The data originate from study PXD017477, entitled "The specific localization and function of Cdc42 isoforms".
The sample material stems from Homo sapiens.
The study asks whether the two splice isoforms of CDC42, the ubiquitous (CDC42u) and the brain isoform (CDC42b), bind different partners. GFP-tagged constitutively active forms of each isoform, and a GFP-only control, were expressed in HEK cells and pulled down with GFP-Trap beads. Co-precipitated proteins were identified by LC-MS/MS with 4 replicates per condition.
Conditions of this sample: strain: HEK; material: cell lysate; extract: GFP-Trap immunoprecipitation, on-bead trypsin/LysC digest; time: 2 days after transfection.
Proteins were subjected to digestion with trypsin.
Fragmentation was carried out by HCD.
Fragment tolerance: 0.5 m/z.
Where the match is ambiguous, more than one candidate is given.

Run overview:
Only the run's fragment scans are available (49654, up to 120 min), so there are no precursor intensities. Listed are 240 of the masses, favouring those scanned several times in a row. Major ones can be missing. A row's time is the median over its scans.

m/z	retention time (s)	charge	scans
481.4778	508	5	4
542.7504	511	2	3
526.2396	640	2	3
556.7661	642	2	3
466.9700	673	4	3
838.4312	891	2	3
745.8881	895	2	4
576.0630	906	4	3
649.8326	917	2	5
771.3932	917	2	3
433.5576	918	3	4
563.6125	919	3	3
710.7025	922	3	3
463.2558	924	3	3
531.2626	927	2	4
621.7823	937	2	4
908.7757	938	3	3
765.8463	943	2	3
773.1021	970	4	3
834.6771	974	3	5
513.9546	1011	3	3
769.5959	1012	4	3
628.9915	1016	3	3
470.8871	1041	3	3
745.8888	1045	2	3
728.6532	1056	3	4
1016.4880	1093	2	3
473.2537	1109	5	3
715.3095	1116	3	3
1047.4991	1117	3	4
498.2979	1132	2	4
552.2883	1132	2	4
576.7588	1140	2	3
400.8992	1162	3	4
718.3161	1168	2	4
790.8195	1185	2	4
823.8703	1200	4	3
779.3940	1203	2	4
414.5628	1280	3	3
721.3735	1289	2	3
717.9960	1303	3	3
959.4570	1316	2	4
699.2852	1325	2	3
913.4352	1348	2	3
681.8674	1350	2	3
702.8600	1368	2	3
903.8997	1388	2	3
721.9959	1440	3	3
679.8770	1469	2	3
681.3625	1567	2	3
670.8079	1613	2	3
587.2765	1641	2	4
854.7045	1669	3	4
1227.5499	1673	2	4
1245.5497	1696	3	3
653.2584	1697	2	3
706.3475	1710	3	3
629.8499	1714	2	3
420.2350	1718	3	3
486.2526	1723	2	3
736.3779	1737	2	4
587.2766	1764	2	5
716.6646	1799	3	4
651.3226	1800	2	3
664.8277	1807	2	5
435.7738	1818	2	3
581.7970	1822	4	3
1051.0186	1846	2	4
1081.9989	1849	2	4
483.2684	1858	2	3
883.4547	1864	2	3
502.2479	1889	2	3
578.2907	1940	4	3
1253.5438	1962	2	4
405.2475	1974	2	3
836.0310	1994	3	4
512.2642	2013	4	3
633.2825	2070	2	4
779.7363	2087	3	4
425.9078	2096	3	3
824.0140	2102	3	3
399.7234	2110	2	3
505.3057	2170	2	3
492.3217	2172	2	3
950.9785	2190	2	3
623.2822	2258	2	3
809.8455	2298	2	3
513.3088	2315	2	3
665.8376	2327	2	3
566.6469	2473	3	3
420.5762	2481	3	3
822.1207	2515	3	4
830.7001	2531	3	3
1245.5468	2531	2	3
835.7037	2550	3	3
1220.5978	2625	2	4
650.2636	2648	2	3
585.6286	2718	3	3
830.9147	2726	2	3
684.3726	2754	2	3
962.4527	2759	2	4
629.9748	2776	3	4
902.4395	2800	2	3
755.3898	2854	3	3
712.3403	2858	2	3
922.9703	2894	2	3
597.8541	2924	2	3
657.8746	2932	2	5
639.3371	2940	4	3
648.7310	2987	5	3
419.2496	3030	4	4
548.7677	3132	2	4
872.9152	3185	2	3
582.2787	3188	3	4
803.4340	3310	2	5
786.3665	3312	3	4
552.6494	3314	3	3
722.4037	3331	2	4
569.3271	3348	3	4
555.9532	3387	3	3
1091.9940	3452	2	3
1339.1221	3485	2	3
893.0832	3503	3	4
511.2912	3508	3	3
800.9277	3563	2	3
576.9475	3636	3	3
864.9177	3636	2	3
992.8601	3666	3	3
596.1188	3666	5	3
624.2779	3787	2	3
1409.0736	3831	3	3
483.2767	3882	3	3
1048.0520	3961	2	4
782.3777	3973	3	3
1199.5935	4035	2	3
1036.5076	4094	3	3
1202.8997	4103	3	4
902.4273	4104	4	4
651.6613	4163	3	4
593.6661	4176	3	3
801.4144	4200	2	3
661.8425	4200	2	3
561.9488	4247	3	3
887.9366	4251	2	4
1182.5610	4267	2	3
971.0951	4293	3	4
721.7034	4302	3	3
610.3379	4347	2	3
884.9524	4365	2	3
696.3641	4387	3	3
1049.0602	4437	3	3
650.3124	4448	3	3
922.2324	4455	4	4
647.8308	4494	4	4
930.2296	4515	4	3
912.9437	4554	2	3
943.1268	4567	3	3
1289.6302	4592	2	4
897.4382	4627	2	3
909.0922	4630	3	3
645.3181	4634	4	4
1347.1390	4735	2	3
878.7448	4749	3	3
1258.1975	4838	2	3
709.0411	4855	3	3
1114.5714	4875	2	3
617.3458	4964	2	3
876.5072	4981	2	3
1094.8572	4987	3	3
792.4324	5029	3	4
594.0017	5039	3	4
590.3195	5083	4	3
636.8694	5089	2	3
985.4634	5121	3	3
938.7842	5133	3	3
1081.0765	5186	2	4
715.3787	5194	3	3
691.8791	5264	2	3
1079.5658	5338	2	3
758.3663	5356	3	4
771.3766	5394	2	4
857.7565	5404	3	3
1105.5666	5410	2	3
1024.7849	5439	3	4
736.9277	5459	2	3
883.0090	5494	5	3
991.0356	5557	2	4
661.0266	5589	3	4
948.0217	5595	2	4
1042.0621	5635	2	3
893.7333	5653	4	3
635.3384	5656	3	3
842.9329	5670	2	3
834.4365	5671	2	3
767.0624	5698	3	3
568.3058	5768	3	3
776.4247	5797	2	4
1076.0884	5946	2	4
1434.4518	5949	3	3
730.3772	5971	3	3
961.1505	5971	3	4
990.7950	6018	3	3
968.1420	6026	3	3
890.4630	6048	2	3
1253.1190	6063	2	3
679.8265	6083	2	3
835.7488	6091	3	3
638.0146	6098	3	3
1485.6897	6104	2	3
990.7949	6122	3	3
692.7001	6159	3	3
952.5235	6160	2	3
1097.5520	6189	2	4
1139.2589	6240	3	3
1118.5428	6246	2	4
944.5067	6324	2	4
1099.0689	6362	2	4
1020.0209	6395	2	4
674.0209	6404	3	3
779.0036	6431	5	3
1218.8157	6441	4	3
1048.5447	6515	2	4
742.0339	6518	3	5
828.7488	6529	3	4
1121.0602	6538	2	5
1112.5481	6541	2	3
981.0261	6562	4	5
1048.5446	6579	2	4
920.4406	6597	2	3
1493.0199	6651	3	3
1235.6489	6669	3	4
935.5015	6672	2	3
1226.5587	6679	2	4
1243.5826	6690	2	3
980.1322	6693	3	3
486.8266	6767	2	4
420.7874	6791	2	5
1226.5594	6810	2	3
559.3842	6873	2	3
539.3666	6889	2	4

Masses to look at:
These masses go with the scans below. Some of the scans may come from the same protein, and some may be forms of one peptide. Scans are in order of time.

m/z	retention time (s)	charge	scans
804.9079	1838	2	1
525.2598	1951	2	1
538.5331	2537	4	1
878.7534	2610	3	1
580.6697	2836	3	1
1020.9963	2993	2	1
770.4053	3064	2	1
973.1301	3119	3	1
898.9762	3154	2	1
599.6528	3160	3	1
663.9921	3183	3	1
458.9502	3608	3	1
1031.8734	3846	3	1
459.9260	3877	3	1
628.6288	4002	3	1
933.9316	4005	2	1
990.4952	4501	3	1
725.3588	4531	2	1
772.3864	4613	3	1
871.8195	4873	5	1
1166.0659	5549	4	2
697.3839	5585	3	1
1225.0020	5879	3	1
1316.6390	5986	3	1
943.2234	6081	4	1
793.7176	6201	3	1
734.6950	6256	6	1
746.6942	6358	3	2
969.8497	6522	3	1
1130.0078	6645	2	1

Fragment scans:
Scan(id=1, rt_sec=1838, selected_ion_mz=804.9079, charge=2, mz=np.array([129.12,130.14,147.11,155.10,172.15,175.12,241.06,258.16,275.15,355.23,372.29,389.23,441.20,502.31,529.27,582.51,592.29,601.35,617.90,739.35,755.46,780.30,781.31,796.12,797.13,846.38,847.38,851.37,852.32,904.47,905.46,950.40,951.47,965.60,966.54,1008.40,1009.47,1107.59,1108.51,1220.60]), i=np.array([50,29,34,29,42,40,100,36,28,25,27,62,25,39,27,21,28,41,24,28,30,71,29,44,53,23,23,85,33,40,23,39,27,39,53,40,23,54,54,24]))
Fragment assignments:
m/z 129.12: y1-H2O
m/z 147.11: y1
m/z 175.12: a2
m/z 258.16: y2-NH3
m/z 275.15: y2
m/z 389.23: y3
m/z 502.31: y4
m/z 601.35: y5
m/z 617.90: y11++
m/z 755.46: y14++
m/z 796.12: p-H2O++
m/z 904.47: y8
m/z 905.46: y8 13C
m/z 1008.40: b10
m/z 1009.47: b10 13C
m/z 1107.59: b11
m/z 1220.60: b12
Peptide call: VCGDSDKGFVVINQK (fairly confident, 90%)

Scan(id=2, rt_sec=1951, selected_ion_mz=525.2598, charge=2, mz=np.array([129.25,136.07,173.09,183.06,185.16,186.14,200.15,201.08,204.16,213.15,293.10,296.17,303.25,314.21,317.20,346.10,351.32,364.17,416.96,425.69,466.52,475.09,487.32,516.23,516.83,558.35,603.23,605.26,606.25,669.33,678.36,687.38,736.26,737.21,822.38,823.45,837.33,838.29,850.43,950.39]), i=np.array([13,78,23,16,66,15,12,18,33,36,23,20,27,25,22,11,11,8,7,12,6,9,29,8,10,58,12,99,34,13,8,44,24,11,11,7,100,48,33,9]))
Fragment assignments:
m/z 185.16: a2
m/z 213.15: b2
m/z 296.17: b3-H2O
m/z 303.25: y5++
m/z 314.21: b3
m/z 516.23: p-H2O++
m/z 605.26: y5
m/z 606.25: y5 13C
m/z 736.26: y6
m/z 737.21: y6 13C
m/z 837.33: y7
m/z 838.29: y7 13C
m/z 950.39: y8
Peptide call: VLTMPETCR (fairly confident, 90%)

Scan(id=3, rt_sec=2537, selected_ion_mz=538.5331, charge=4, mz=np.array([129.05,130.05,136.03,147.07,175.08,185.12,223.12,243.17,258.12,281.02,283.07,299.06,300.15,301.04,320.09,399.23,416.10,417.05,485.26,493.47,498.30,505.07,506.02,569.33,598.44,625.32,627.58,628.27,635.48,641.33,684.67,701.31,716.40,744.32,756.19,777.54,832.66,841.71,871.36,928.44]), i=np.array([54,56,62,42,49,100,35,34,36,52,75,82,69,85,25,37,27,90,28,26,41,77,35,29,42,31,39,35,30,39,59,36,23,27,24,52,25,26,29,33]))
Fragment assignments:
m/z 175.08: y1
m/z 185.12: a2
m/z 399.23: y3-H2O
m/z 417.05: y3
m/z 598.44: b5
m/z 628.27: y10++
m/z 684.67: y11++ or y16+++
m/z 777.54: y12++
m/z 832.66: y13-H2O++
m/z 841.71: y13++
Peptide call: VLEQQWISHTFDHINKR (fairly confident, 85%); or AIDLPDESVSVQKDFM(ox)VLK isolated at M+1 (doubtful, 10%)
Different peptides fit this precursor.

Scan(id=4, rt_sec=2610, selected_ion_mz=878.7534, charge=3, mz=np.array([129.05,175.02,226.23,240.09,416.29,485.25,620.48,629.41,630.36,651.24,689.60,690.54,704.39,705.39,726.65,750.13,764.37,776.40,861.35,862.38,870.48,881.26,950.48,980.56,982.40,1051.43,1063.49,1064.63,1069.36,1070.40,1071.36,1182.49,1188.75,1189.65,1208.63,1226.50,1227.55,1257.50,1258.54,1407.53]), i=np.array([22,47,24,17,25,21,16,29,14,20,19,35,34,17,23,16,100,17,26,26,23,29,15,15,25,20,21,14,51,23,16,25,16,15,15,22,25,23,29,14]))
Fragment assignments:
m/z 175.02: y1
m/z 240.09: b2-H2O
m/z 651.24: y6
m/z 690.54: b18+++
m/z 704.39: y13++
m/z 726.65: b12++
m/z 881.26: y8
m/z 950.48: b8
m/z 982.40: y9
m/z 1051.43: y10-H2O
m/z 1063.49: b9
m/z 1064.63: b9 13C
m/z 1069.36: y10
m/z 1070.40: y10 13C
m/z 1182.49: y11
m/z 1188.75: y21++
m/z 1226.50: b10
m/z 1407.53: y13
Peptide call: EQAAYHLHIYPQLSTTESQASCR isolated at M+1 (fairly confident, 90%)

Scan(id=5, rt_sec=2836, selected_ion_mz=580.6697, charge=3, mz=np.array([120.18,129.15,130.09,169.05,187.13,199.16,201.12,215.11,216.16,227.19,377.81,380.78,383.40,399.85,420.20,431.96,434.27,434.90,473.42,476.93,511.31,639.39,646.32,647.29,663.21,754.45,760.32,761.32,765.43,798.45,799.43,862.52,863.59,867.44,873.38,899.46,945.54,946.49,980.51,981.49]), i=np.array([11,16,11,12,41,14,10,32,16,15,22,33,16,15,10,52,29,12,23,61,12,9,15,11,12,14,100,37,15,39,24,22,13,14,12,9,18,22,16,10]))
Fragment assignments:
m/z 129.15: a1
m/z 377.81: b6++
m/z 380.78: y6++
m/z 434.27: y3 or b7++
m/z 511.31: b4
m/z 639.39: b5
m/z 646.32: y5-NH3
m/z 663.21: y5
m/z 754.45: b6
m/z 760.32: y6
m/z 761.32: y6 13C
m/z 867.44: b7
m/z 873.38: y7
m/z 980.51: b8
m/z 981.49: b8 13C
Peptide call: RLQLKDIIPTQMQR (confident, 99%)

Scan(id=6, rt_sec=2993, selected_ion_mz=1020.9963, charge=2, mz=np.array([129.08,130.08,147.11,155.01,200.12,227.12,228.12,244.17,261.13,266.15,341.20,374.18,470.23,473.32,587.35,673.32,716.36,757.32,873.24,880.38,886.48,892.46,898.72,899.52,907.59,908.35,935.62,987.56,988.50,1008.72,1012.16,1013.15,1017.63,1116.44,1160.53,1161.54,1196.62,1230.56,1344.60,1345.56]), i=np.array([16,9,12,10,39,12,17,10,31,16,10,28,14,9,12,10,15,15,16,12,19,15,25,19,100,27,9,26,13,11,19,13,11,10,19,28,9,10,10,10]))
Fragment assignments:
m/z 129.08: y1-H2O
m/z 147.11: y1
m/z 200.12: a2
m/z 228.12: b2
m/z 244.17: y2-NH3
m/z 261.13: y2
m/z 374.18: y3
m/z 473.32: y4
m/z 587.35: y5
m/z 673.32: y12++
m/z 716.36: y6
m/z 886.48: y8
m/z 907.59: y16++
m/z 987.56: y9
m/z 988.50: y9 13C
m/z 1012.16: p-H2O++
m/z 1116.44: y10
m/z 1230.56: y11
m/z 1344.60: y12
m/z 1345.56: y12 13C
Peptide call: NLPENENNETGLENVINK (confident, 99%)

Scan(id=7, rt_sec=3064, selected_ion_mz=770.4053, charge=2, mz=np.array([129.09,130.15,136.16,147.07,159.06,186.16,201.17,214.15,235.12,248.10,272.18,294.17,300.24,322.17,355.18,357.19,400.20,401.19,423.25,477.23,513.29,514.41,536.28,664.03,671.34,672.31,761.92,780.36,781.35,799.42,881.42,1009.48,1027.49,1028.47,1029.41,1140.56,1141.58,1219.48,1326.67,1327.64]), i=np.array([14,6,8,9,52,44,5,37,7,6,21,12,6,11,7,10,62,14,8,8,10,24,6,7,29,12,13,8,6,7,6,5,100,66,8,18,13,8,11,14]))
Fragment assignments: -
Peptide call: unassigned

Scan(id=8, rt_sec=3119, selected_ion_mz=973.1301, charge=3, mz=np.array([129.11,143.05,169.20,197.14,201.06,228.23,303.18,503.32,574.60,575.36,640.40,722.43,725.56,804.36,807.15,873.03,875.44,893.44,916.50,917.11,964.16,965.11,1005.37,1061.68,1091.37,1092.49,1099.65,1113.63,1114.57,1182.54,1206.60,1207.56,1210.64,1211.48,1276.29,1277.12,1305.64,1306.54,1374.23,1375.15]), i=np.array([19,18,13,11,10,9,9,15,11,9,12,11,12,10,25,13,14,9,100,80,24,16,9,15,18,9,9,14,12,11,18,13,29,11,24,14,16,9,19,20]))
Fragment assignments:
m/z 143.05: a2
m/z 503.32: y4
m/z 725.56: b14++
m/z 804.36: y7
m/z 807.15: b15++
m/z 875.44: y8
m/z 916.50: y25+++
m/z 1005.37: y18++
m/z 1113.63: y20++
m/z 1182.54: y21++
m/z 1206.60: y11
m/z 1207.56: y11 13C
m/z 1210.64: y22++
m/z 1276.29: y23++
m/z 1305.64: y12
m/z 1306.54: y12 13C
m/z 1374.23: y25++
Peptide call: GIPVMGHSEGICHMYVDSEASVDKVTR (fairly confident, 90%)

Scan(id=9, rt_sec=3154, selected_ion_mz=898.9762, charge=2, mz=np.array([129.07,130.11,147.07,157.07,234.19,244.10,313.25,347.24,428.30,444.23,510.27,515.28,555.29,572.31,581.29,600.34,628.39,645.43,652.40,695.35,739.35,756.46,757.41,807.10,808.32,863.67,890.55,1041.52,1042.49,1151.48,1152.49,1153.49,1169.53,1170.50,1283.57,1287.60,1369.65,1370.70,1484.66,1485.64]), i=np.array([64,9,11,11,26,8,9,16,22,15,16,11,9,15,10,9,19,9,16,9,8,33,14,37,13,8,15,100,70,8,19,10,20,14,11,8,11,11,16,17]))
Fragment assignments:
m/z 129.07: y1-H2O
m/z 147.07: y1
m/z 157.07: a2
m/z 234.19: y2
m/z 313.25: b3
m/z 347.24: y3
m/z 428.30: b4
m/z 510.27: y4
m/z 515.28: b5
m/z 581.29: y5
m/z 600.34: a6
m/z 628.39: b6
m/z 652.40: y6
m/z 739.35: b7-NH3
m/z 756.46: b7
m/z 757.41: b7 13C
m/z 807.10: y14++
m/z 863.67: y15++
m/z 1041.52: y9
m/z 1042.49: y9 13C
m/z 1152.49: y10-NH3
m/z 1153.49: y10-NH3 13C
m/z 1169.53: y10
m/z 1170.50: y10 13C
m/z 1287.60: b12
m/z 1369.65: y12
m/z 1370.70: y12 13C
m/z 1484.66: y13
m/z 1485.64: y13 13C
Peptide call: ALKDSLQPYEAAYLSK (confident, 99%)

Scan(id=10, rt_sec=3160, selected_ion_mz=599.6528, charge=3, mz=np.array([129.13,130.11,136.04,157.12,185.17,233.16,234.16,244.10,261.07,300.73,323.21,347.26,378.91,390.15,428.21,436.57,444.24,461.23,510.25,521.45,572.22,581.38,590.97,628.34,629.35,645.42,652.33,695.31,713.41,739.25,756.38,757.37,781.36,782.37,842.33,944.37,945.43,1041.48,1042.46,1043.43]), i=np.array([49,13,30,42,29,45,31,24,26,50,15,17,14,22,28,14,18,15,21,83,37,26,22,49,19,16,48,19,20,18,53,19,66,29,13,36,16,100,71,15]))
The same neutral mass as scan 9, at another charge and at about the same time. The peaks in common include scan 9's b6, b7, y2, y3, y4, y5, y6 and y9.
Fragment assignments:
m/z 129.13: y1-H2O
m/z 136.04: Y immonium
m/z 157.12: a2
m/z 185.17: b2
m/z 234.16: y2
m/z 347.26: y3
m/z 378.91: b7++
m/z 428.21: b4
m/z 510.25: y4
m/z 521.45: y9++
m/z 581.38: y5
m/z 628.34: b6
m/z 629.35: b6 13C
m/z 652.33: y6
m/z 756.38: b7
m/z 757.37: b7 13C
m/z 781.36: y7
m/z 944.37: y8
m/z 945.43: y8 13C
m/z 1041.48: y9
m/z 1042.46: y9 13C
Peptide call: ALKDSLQPYEAAYLSK (confident, 99%)

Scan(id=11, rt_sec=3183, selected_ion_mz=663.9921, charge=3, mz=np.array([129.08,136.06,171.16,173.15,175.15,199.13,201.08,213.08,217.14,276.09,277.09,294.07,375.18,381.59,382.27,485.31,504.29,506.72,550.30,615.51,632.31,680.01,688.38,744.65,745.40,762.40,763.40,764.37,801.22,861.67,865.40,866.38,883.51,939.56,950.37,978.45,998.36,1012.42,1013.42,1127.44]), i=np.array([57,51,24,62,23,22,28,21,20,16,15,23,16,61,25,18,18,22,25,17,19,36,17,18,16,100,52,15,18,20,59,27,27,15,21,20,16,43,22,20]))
Fragment assignments:
m/z 136.06: Y immonium
m/z 173.15: b2
m/z 175.15: y1
m/z 375.18: b4
m/z 381.59: y6++
m/z 485.31: b5-H2O
m/z 506.72: b10++
m/z 550.30: y4
m/z 632.31: b6
m/z 680.01: y12++
m/z 744.65: y13++
m/z 745.40: y6-NH3
m/z 762.40: y6
m/z 763.40: y6 13C
m/z 865.40: y7
m/z 866.38: y7 13C
m/z 883.51: b9
m/z 978.45: y8
m/z 1012.42: b10
m/z 1013.42: b10 13C
Peptide call: ATDSKEPPGELCPDVLYR (fairly confident, 90%)

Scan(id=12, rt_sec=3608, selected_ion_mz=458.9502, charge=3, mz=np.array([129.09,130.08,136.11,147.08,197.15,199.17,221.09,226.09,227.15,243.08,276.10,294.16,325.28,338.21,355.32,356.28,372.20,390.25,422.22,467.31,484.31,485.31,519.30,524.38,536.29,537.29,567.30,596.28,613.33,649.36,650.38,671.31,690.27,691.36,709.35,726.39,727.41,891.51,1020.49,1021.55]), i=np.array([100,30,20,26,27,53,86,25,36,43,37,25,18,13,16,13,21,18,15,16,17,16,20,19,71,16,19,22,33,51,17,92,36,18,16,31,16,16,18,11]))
Fragment assignments:
m/z 129.09: y1-H2O
m/z 147.08: y1
m/z 243.08: b4++
m/z 276.10: y2-H2O
m/z 294.16: y2
m/z 325.28: y5++
m/z 338.21: b3-NH3
m/z 422.22: y3
m/z 467.31: b4-NH3
m/z 484.31: b4
m/z 519.30: y4-NH3
m/z 536.29: y4
m/z 537.29: y4 13C
m/z 567.30: y9++
m/z 596.28: b5-NH3
m/z 613.33: b5
m/z 649.36: y5
m/z 650.38: y5 13C
m/z 709.35: b6-NH3
m/z 726.39: b6
m/z 727.41: b6 13C
m/z 891.51: y7
m/z 1020.49: y8
m/z 1021.55: y8 13C
Peptide call: KLLEELLNKFK (confident, 99%)

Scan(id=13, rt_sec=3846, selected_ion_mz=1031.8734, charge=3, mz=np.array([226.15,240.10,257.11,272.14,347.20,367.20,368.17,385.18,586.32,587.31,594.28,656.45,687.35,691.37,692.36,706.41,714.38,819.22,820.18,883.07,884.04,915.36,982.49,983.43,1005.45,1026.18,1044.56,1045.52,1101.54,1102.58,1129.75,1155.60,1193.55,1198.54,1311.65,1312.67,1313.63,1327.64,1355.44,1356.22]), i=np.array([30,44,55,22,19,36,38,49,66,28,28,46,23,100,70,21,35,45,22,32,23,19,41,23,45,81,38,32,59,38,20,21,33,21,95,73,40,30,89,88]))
Fragment assignments:
m/z 240.10: b2-NH3
m/z 257.11: b2
m/z 272.14: y2
m/z 367.20: b3-H2O
m/z 368.17: b3-NH3
m/z 385.18: b3
m/z 594.28: y5
m/z 656.45: y12++
m/z 691.37: y6
m/z 883.07: b14-H2O++
m/z 982.49: b8-H2O
m/z 1044.56: y9
m/z 1045.52: y9 13C
m/z 1101.54: y10
m/z 1102.58: y10 13C
m/z 1311.65: y12
m/z 1312.67: y12 13C
m/z 1355.44: y23++
Peptide call: QQQPQVQYYQHLLQPIGPQQPPPQPR (fairly confident, 90%)

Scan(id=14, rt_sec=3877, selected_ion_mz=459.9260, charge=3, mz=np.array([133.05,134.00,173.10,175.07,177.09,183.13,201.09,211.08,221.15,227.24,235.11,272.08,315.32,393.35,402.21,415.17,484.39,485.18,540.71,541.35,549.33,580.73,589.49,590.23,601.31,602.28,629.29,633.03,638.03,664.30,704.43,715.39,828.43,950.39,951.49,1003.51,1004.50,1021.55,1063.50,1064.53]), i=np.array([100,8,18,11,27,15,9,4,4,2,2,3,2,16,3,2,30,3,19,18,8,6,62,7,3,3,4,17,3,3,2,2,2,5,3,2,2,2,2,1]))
Fragment assignments:
m/z 173.10: a2
m/z 175.07: y1
m/z 183.13: b2-H2O
m/z 201.09: b2
m/z 272.08: y2-NH3
m/z 393.35: y9+++ or b4-H2O
m/z 402.21: y3
m/z 415.17: b7++
m/z 484.39: y7++
m/z 540.71: y8++
m/z 549.33: y4
m/z 589.49: y9++
m/z 602.28: b10++
m/z 633.03: y10++
m/z 664.30: y5
m/z 950.39: y7-NH3
m/z 951.49: y7-NH3 13C
Peptide call: LSPIFRDFLNR (confident, 99%)

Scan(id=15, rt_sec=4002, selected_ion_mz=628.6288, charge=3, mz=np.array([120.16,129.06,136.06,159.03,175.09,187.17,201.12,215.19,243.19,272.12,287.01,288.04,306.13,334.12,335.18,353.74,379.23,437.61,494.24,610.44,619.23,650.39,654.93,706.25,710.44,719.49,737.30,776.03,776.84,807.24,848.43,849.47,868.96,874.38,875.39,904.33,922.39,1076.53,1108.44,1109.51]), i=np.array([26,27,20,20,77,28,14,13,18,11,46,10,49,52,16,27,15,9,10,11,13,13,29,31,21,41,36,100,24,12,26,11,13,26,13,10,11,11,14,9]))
Fragment assignments:
m/z 159.03: W immonium
m/z 175.09: y1
m/z 306.13: a2
m/z 334.12: b2
m/z 437.61: y7++
m/z 610.44: y10-H2O++
m/z 619.23: y10++
m/z 650.39: y5
m/z 654.93: y11++
m/z 719.49: y12++
m/z 737.30: y6
m/z 776.03: y13++
m/z 868.96: y14++
m/z 874.38: y7
m/z 875.39: y7 13C
m/z 1108.44: y9
m/z 1109.51: y9 13C
Peptide call: FWLEAESFHSTTWSR (confident, 99%)

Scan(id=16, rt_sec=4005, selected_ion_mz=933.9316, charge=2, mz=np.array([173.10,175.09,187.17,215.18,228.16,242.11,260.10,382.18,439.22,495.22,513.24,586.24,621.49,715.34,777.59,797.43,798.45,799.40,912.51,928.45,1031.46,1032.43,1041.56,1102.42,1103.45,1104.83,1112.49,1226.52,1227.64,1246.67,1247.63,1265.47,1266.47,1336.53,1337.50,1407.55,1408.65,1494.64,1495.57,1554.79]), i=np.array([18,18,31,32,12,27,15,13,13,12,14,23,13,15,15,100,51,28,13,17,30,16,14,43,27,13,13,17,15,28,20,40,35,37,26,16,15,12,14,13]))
Fragment assignments:
m/z 173.10: b2
m/z 242.11: b3-H2O
m/z 260.10: b3
m/z 439.22: y3
m/z 513.24: b6-H2O
m/z 586.24: y4
m/z 715.34: y5
m/z 928.45: y8
m/z 1031.46: y9
m/z 1032.43: y9 13C
m/z 1102.42: y10
m/z 1103.45: y10 13C
m/z 1265.47: y11
m/z 1266.47: y11 13C
m/z 1336.53: y12
m/z 1337.50: y12 13C
m/z 1407.55: y13
m/z 1408.65: y13 13C
m/z 1494.64: y14
Peptide call: TASLSAAYACGGVEFYEK (fairly confident, 90%)

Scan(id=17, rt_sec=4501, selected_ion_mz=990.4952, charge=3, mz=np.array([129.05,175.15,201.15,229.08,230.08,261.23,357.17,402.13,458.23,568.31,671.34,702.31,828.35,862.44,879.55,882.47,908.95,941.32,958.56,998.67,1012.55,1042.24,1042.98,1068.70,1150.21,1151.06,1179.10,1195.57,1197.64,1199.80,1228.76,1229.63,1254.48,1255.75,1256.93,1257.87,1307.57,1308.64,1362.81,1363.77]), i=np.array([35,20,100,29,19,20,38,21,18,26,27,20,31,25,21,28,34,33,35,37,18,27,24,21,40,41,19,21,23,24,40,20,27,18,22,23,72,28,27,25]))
Fragment assignments:
m/z 129.05: y1-H2O
m/z 201.15: a2
m/z 229.08: b2
m/z 261.23: y2
m/z 357.17: b3
m/z 458.23: b4
m/z 568.31: y5
m/z 671.34: b6
m/z 828.35: y7
m/z 879.55: y15++
m/z 941.32: y8
m/z 1068.70: y18++
m/z 1150.21: y19++
m/z 1195.57: b10-NH3
m/z 1199.80: y20++
m/z 1256.93: y21++
m/z 1307.57: y22++
Peptide call: DIQTNVYIKHPVSLEQYLMEGSYNK (confident, 99%)

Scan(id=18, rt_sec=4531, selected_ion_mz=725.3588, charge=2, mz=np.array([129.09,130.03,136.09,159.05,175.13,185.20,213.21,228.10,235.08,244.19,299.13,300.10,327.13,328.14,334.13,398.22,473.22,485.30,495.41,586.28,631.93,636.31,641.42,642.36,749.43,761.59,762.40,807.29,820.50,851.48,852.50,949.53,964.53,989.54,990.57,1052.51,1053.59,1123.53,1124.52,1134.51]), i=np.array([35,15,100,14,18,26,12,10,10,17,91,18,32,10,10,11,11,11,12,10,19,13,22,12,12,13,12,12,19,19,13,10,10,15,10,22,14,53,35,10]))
Fragment assignments:
m/z 129.09: y1-H2O
m/z 228.10: y2-H2O
m/z 299.13: a2
m/z 327.13: b2
m/z 398.22: b3
m/z 473.22: y4
m/z 636.31: y5
m/z 749.43: y6
m/z 820.50: y7
m/z 949.53: y8
m/z 1052.51: y9
m/z 1053.59: y9 13C
m/z 1123.53: y10
m/z 1124.52: y10 13C
Peptide call: YYACEALYNIVK (fairly confident, 90%)

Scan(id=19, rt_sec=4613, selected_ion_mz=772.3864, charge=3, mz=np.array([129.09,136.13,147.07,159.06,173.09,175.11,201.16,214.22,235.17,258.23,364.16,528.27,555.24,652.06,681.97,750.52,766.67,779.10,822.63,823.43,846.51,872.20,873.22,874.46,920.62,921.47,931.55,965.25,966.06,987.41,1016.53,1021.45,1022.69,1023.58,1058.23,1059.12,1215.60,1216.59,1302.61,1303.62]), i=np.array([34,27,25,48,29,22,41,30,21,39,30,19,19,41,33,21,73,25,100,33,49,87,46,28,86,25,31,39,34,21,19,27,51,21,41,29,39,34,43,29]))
Fragment assignments:
m/z 129.09: y1-H2O
m/z 147.07: y1
m/z 159.06: W immonium
m/z 173.09: a2
m/z 201.16: b2
m/z 555.24: b5-H2O
m/z 681.97: y11++
m/z 750.52: y12++
m/z 766.67: p-H2O+++
m/z 779.10: y13++
m/z 822.63: y14++
m/z 872.20: y15++
m/z 965.25: y16++
m/z 1022.69: y17++
m/z 1058.23: y18++
m/z 1215.60: y10
m/z 1216.59: y10 13C
Peptide call: EAADWVSGHFPSPIRLEFEK (confident, 99%)

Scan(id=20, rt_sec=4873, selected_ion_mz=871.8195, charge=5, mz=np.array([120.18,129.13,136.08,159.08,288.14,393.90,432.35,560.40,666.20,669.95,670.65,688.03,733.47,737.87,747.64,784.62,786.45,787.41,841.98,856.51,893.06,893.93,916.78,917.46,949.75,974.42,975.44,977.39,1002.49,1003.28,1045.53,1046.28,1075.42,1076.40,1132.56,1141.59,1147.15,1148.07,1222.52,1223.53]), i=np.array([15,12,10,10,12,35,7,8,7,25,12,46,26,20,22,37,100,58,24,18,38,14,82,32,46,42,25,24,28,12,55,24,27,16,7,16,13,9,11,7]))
Fragment assignments:
m/z 120.18: F immonium
m/z 159.08: W immonium
m/z 393.90: y6++
m/z 432.35: y3
m/z 560.40: y4
m/z 747.64: b13++ or b19-H2O+++
m/z 786.45: y6
m/z 787.41: y6 13C
m/z 893.06: b23+++
m/z 916.78: b24+++
m/z 917.46: y7
m/z 949.75: b25+++
m/z 974.42: y8
m/z 975.44: y8 13C
m/z 1002.49: b27+++
m/z 1045.53: b28+++
m/z 1075.42: y9
m/z 1076.40: y9 13C
m/z 1147.15: b31+++
m/z 1222.52: y10
m/z 1223.53: y10 13C
Peptide call: KEKERPEISPPSDFEHTIHVGFDAVTGEFTGMPEQWAR (fairly confident, 90%)

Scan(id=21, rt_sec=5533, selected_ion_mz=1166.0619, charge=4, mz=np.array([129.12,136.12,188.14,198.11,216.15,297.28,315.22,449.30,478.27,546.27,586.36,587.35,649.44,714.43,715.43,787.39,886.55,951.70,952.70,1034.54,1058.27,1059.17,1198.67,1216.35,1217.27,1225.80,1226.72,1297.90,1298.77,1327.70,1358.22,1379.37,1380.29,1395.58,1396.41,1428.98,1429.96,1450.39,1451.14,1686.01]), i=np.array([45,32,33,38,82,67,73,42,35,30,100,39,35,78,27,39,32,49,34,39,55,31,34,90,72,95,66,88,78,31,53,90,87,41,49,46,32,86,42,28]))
Fragment assignments: -
Peptide call: no peptide assigned

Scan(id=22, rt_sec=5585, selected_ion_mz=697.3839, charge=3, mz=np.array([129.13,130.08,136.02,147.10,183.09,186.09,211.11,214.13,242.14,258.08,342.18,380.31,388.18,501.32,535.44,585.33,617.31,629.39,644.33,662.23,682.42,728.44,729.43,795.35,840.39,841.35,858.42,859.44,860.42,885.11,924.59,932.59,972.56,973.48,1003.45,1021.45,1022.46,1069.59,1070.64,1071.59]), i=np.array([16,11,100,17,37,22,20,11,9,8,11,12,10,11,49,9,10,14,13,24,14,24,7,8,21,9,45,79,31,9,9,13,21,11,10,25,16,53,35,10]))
Fragment assignments:
m/z 136.02: Y immonium
m/z 147.10: y1
m/z 258.08: y2-NH3
m/z 380.31: b7++
m/z 388.18: y3
m/z 501.32: y4
m/z 535.44: y9++
m/z 617.31: y10++
m/z 629.39: y5
m/z 644.33: b6-H2O
m/z 662.23: b6
m/z 728.44: y6
m/z 729.43: y6 13C
m/z 795.35: b14++
m/z 840.39: b8-H2O
m/z 858.42: b8
m/z 859.44: y7
m/z 860.42: y7 13C
m/z 972.56: y8
m/z 973.48: y8 13C
m/z 1003.45: b9-H2O
m/z 1021.45: b9
m/z 1022.46: b9 13C
m/z 1069.59: y9
m/z 1070.64: y9 13C
Peptide call: EGKEFAPVYPIMVQLLQK (confident, 99%)

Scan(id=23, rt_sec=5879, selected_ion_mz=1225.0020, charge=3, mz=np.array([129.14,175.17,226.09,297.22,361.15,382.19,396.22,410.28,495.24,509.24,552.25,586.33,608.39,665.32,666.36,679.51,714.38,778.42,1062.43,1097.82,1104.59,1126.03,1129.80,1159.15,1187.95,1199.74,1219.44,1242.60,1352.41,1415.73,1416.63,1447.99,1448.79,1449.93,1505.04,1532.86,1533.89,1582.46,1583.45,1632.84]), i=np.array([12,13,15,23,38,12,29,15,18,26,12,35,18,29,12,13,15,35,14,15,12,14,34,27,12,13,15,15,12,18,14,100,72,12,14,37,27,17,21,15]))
Fragment assignments:
m/z 175.17: y1
m/z 361.15: y2
m/z 382.19: a5
m/z 410.28: b5
m/z 509.24: b6
m/z 608.39: b7
m/z 665.32: b8
m/z 666.36: b8 13C
m/z 778.42: b9
m/z 1104.59: y19++ or b33+++
m/z 1219.44: y10
m/z 1415.73: y12
m/z 1416.63: y12 13C
m/z 1447.99: y26++
m/z 1532.86: y28++
m/z 1582.46: y29++
Peptide call: LPAGAVVGIPASFLGDLVINTNHPVVIHGHTVDWR isolated at M+1 (fairly confident, 90%)

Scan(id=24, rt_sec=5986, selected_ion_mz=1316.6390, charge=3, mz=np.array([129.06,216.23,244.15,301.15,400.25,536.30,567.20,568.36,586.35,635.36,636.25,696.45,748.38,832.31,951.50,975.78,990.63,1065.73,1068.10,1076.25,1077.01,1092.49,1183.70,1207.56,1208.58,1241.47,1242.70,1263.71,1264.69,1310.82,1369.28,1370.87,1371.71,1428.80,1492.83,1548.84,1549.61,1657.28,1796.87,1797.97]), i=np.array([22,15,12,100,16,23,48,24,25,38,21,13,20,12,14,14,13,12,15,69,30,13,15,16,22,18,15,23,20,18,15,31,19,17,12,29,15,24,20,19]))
Fragment assignments:
m/z 129.06: y1-H2O
m/z 301.15: y3
m/z 400.25: y4
m/z 536.30: b5
m/z 635.36: b6
m/z 748.38: b7
m/z 832.31: b21+++
m/z 1068.10: b18-H2O++
m/z 1092.49: b10
m/z 1183.70: y31+++
m/z 1207.56: b11
m/z 1208.58: y12
m/z 1370.87: y24++
m/z 1492.83: y26++
m/z 1548.84: b26++
Peptide call: GDILHVISQEDPNWWQAYREGDEDNQPLAGLVPGK isolated at M+1 (leaning, 75%); or GDILHVISQEDPN(deam)WWQAYREGDEDNQPLAGLVPGK (doubtful, 5%)
The 1 Da shift has two readings: isotope or deamidation.

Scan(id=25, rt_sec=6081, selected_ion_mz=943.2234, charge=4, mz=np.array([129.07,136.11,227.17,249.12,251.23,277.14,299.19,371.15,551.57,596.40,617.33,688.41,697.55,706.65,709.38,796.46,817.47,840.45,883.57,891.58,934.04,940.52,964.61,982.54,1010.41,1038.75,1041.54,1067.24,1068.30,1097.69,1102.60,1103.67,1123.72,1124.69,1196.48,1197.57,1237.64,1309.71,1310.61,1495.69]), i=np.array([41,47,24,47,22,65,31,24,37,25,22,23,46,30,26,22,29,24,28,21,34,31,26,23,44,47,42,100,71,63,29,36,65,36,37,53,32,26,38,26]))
Fragment assignments:
m/z 129.07: y1-H2O
m/z 706.65: b14++
m/z 883.57: b8
m/z 891.58: y25+++
m/z 940.52: b9
m/z 1038.75: y19++
m/z 1041.54: b10
m/z 1067.24: y20++
m/z 1123.72: y21++
m/z 1237.64: y23++
Peptide call: VTIRGENLGTGPTDLIGLTICGHNCLLTAE[-18.0106]WM[+15.9949]SASK (doubtful, 10%); or VTIRGENLGTGPTDLIGLTICGHNCLLT[-18.0106]AEWM[+15.9949]SASK (doubtful, 5%); or VTIRGENLGTGPTDLIGLTICGHNCLLTAEWM[+15.9949]S[-18.0106]ASK (doubtful, 5%); or VTIRGENLGTGPTDLIGLTICGHNCLLTAEWM[+15.9949]SAS[-18.0106]K (doubtful, 5%)
Positional isomers that this scan does not fully resolve.

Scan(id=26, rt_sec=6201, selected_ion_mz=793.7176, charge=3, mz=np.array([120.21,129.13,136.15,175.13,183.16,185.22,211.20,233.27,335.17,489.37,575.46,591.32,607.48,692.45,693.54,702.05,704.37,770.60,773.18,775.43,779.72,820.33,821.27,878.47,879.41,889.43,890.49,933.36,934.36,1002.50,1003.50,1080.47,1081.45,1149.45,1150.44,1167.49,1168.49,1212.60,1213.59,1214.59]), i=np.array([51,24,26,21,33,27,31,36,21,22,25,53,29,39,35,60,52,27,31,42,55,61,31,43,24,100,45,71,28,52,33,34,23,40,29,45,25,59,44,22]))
Fragment assignments:
m/z 120.21: F immonium
m/z 136.15: Y immonium
m/z 175.13: y1
m/z 335.17: y3
m/z 489.37: b4
m/z 575.46: b10-H2O++
m/z 591.32: y5
m/z 704.37: y6
m/z 775.43: y7
m/z 820.33: b7
m/z 821.27: b7 13C
m/z 889.43: y8
m/z 890.49: y8 13C
m/z 933.36: b8
m/z 934.36: b8 13C
m/z 1002.50: y9
m/z 1003.50: y9 13C
m/z 1080.47: b9
m/z 1081.45: b9 13C
m/z 1167.49: b10
m/z 1168.49: b10 13C
m/z 1212.60: y11
m/z 1213.59: y11 13C
Peptide call: HSTYDTDLFSPLLNAIQQGCR (fairly confident, 90%)

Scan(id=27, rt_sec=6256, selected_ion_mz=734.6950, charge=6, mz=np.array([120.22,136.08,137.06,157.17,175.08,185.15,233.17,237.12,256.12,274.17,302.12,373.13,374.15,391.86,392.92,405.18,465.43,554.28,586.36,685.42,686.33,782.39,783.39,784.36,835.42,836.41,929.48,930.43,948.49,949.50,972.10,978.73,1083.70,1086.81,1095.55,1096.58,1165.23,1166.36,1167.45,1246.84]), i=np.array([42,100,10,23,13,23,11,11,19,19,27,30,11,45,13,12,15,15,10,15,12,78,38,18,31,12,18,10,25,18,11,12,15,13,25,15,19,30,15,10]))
Fragment assignments:
m/z 120.22: F immonium
m/z 136.08: Y immonium
m/z 175.08: y1
m/z 185.15: b2
m/z 391.86: y6++
m/z 465.43: y7++
m/z 554.28: y4
m/z 685.42: y5
m/z 782.39: y6
m/z 783.39: y6 13C
m/z 929.48: y7
m/z 930.43: y7 13C
m/z 1086.81: y27+++
Peptide call: LATTALYFTYSALEEEMERNKDHPAFAPLYFPMELHR isolated at M+1 (tentative, 60%)

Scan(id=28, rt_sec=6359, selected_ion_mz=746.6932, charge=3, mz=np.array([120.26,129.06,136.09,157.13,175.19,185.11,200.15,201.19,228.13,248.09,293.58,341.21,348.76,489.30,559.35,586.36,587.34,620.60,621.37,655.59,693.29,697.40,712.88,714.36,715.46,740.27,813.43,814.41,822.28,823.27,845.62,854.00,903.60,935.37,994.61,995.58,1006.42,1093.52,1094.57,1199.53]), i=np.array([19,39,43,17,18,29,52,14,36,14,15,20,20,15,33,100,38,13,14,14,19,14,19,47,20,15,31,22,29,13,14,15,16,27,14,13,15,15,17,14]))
Fragment assignments:
m/z 136.09: Y immonium
m/z 157.13: a2 or y1-H2O
m/z 175.19: y1
m/z 185.11: b2
m/z 693.29: y5
m/z 822.28: y6
m/z 823.27: y6 13C
m/z 935.37: y7
m/z 1006.42: y8
m/z 1093.52: y9
Peptide call: LATTALYFTYSALEEEMER (fairly confident, 90%)

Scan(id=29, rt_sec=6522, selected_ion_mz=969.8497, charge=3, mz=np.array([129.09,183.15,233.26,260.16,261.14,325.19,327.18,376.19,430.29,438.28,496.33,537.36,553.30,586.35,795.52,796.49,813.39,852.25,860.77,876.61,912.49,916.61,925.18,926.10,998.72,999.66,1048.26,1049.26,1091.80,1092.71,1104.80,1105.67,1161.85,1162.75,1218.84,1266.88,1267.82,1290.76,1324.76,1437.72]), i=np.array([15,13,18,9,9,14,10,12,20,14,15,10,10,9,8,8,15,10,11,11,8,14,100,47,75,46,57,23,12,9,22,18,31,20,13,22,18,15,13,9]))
Fragment assignments:
m/z 129.09: y1-H2O
m/z 233.26: a2
m/z 260.16: y2
m/z 261.14: b2
m/z 376.19: b3
m/z 430.29: y4
m/z 586.35: b5
m/z 795.52: b7-H2O
m/z 813.39: b7
m/z 876.61: y17++
m/z 912.49: b8
m/z 916.61: b17++
m/z 925.18: y18++
m/z 998.72: y19++
m/z 1048.26: y20++
m/z 1104.80: y21++
m/z 1161.85: y22++
m/z 1266.88: y24++
Peptide call: LFDPINLVFPPGGRNPPSSDELDGIIK (fairly confident, 90%)

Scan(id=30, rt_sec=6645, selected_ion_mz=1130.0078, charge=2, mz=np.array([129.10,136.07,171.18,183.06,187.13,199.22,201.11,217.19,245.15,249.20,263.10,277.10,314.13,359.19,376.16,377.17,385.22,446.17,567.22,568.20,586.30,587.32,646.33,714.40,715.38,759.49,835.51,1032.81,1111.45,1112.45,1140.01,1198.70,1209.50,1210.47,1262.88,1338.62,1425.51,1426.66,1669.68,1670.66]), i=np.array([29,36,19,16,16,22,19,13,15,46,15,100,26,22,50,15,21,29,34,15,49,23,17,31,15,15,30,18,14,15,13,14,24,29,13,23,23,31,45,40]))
Fragment assignments:
m/z 136.07: Y immonium
m/z 245.15: y2-NH3
m/z 249.20: a2
m/z 277.10: b2
m/z 359.19: y3
m/z 376.16: b3
m/z 377.17: b3 13C
m/z 446.17: y4
m/z 646.33: y6
m/z 759.49: y7
m/z 835.51: y15++
m/z 1209.50: y11
m/z 1338.62: y12
m/z 1425.51: y13
m/z 1669.68: y15
m/z 1670.66: y15 13C
Peptide call: IYVVDPFSECCM[+15.9949]D[-18.0106]ISLSPSR (doubtful, 30%); or IYVVDPFSE[-18.0106]CCM[+15.9949]DISLSPSR (doubtful, 5%)
Positional isomers that this scan does not fully resolve.

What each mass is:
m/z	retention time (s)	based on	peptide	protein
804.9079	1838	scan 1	VCGDSDKGFVVINQK	CCT6A
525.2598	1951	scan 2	VLTMPETCR	PSMD1
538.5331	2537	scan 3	VLEQQWISHTFDHINKR	UBR3
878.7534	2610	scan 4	EQAAYHLHIYPQLSTTESQASCR isolated at M+1	MYO9B
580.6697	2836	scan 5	RLQLKDIIPTQMQR	ARHGEF12
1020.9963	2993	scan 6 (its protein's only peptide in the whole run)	NLPENENNETGLENVINK	UBR1 (rests on one peptide)
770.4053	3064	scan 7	unknown	-
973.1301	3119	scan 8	GIPVMGHSEGICHMYVDSEASVDKVTR	ALDH18A1
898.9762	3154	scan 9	ALKDSLQPYEAAYLSK	COG5
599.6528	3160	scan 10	ALKDSLQPYEAAYLSK	COG5
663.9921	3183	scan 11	ATDSKEPPGELCPDVLYR	MSTO1
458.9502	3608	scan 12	KLLEELLNKFK	EXOC2
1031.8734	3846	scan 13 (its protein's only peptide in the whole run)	QQQPQVQYYQHLLQPIGPQQPPPQPR	GARRE1 (rests on one peptide)
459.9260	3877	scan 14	LSPIFRDFLNR	PAK2
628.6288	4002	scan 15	FWLEAESFHSTTWSR	AKAP10
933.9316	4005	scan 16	TASLSAAYACGGVEFYEK	TMEM177
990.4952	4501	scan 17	DIQTNVYIKHPVSLEQYLMEGSYNK	PSMD8
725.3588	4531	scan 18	YYACEALYNIVK	VAC14
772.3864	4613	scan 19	EAADWVSGHFPSPIRLEFEK	POLD1
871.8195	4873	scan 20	KEKERPEISPPSDFEHTIHVGFDAVTGEFTGMPEQWAR	PAK2
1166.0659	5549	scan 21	unknown	-
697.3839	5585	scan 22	EGKEFAPVYPIMVQLLQK	COG5
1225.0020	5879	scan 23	LPAGAVVGIPASFLGDLVINTNHPVVIHGHTVDWR isolated at M+1	TMEM177
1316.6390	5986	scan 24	GDILHVISQEDPNWWQAYREGDEDNQPLAGLVPGK isolated at M+1 (uncertain)	PALS1, if the peptide is right
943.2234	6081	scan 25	VTIRGENLGTGPTDLIGLTICGHNCLLTAE[-18.0106]WM[+15.9949]SASK (only a guess)	EXOC2, if the peptide is right
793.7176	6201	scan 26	HSTYDTDLFSPLLNAIQQGCR	AARS2
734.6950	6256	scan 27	LATTALYFTYSALEEEMERNKDHPAFAPLYFPMELHR isolated at M+1 (uncertain)	HMOX2, if the peptide is right
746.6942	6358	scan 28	LATTALYFTYSALEEEMER	HMOX2
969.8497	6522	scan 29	LFDPINLVFPPGGRNPPSSDELDGIIK	COG5
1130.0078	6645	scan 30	IYVVDPFSECCM[+15.9949]D[-18.0106]ISLSPSR (only a guess)	IRS4, if the peptide is right

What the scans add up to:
- Scans 9, 10, 22 and 29: 3 peptides of Conserved oligomeric Golgi complex subunit 5 (COG5, Q9UP83). These scans cover residues 473-488, 493-519 and 837-854 of its 860 residues.
- Scans 14 and 20: 2 peptides of Serine/threonine-protein kinase PAK 2 (PAK2, Q13177). These scans cover residues 67-104 and 469-479 of its 524 residues.
- Scans 16 and 23: 2 peptides of Transmembrane protein 177 (TMEM177, Q53S58). These scans cover residues 98-132 and 235-252 of its 311 residues.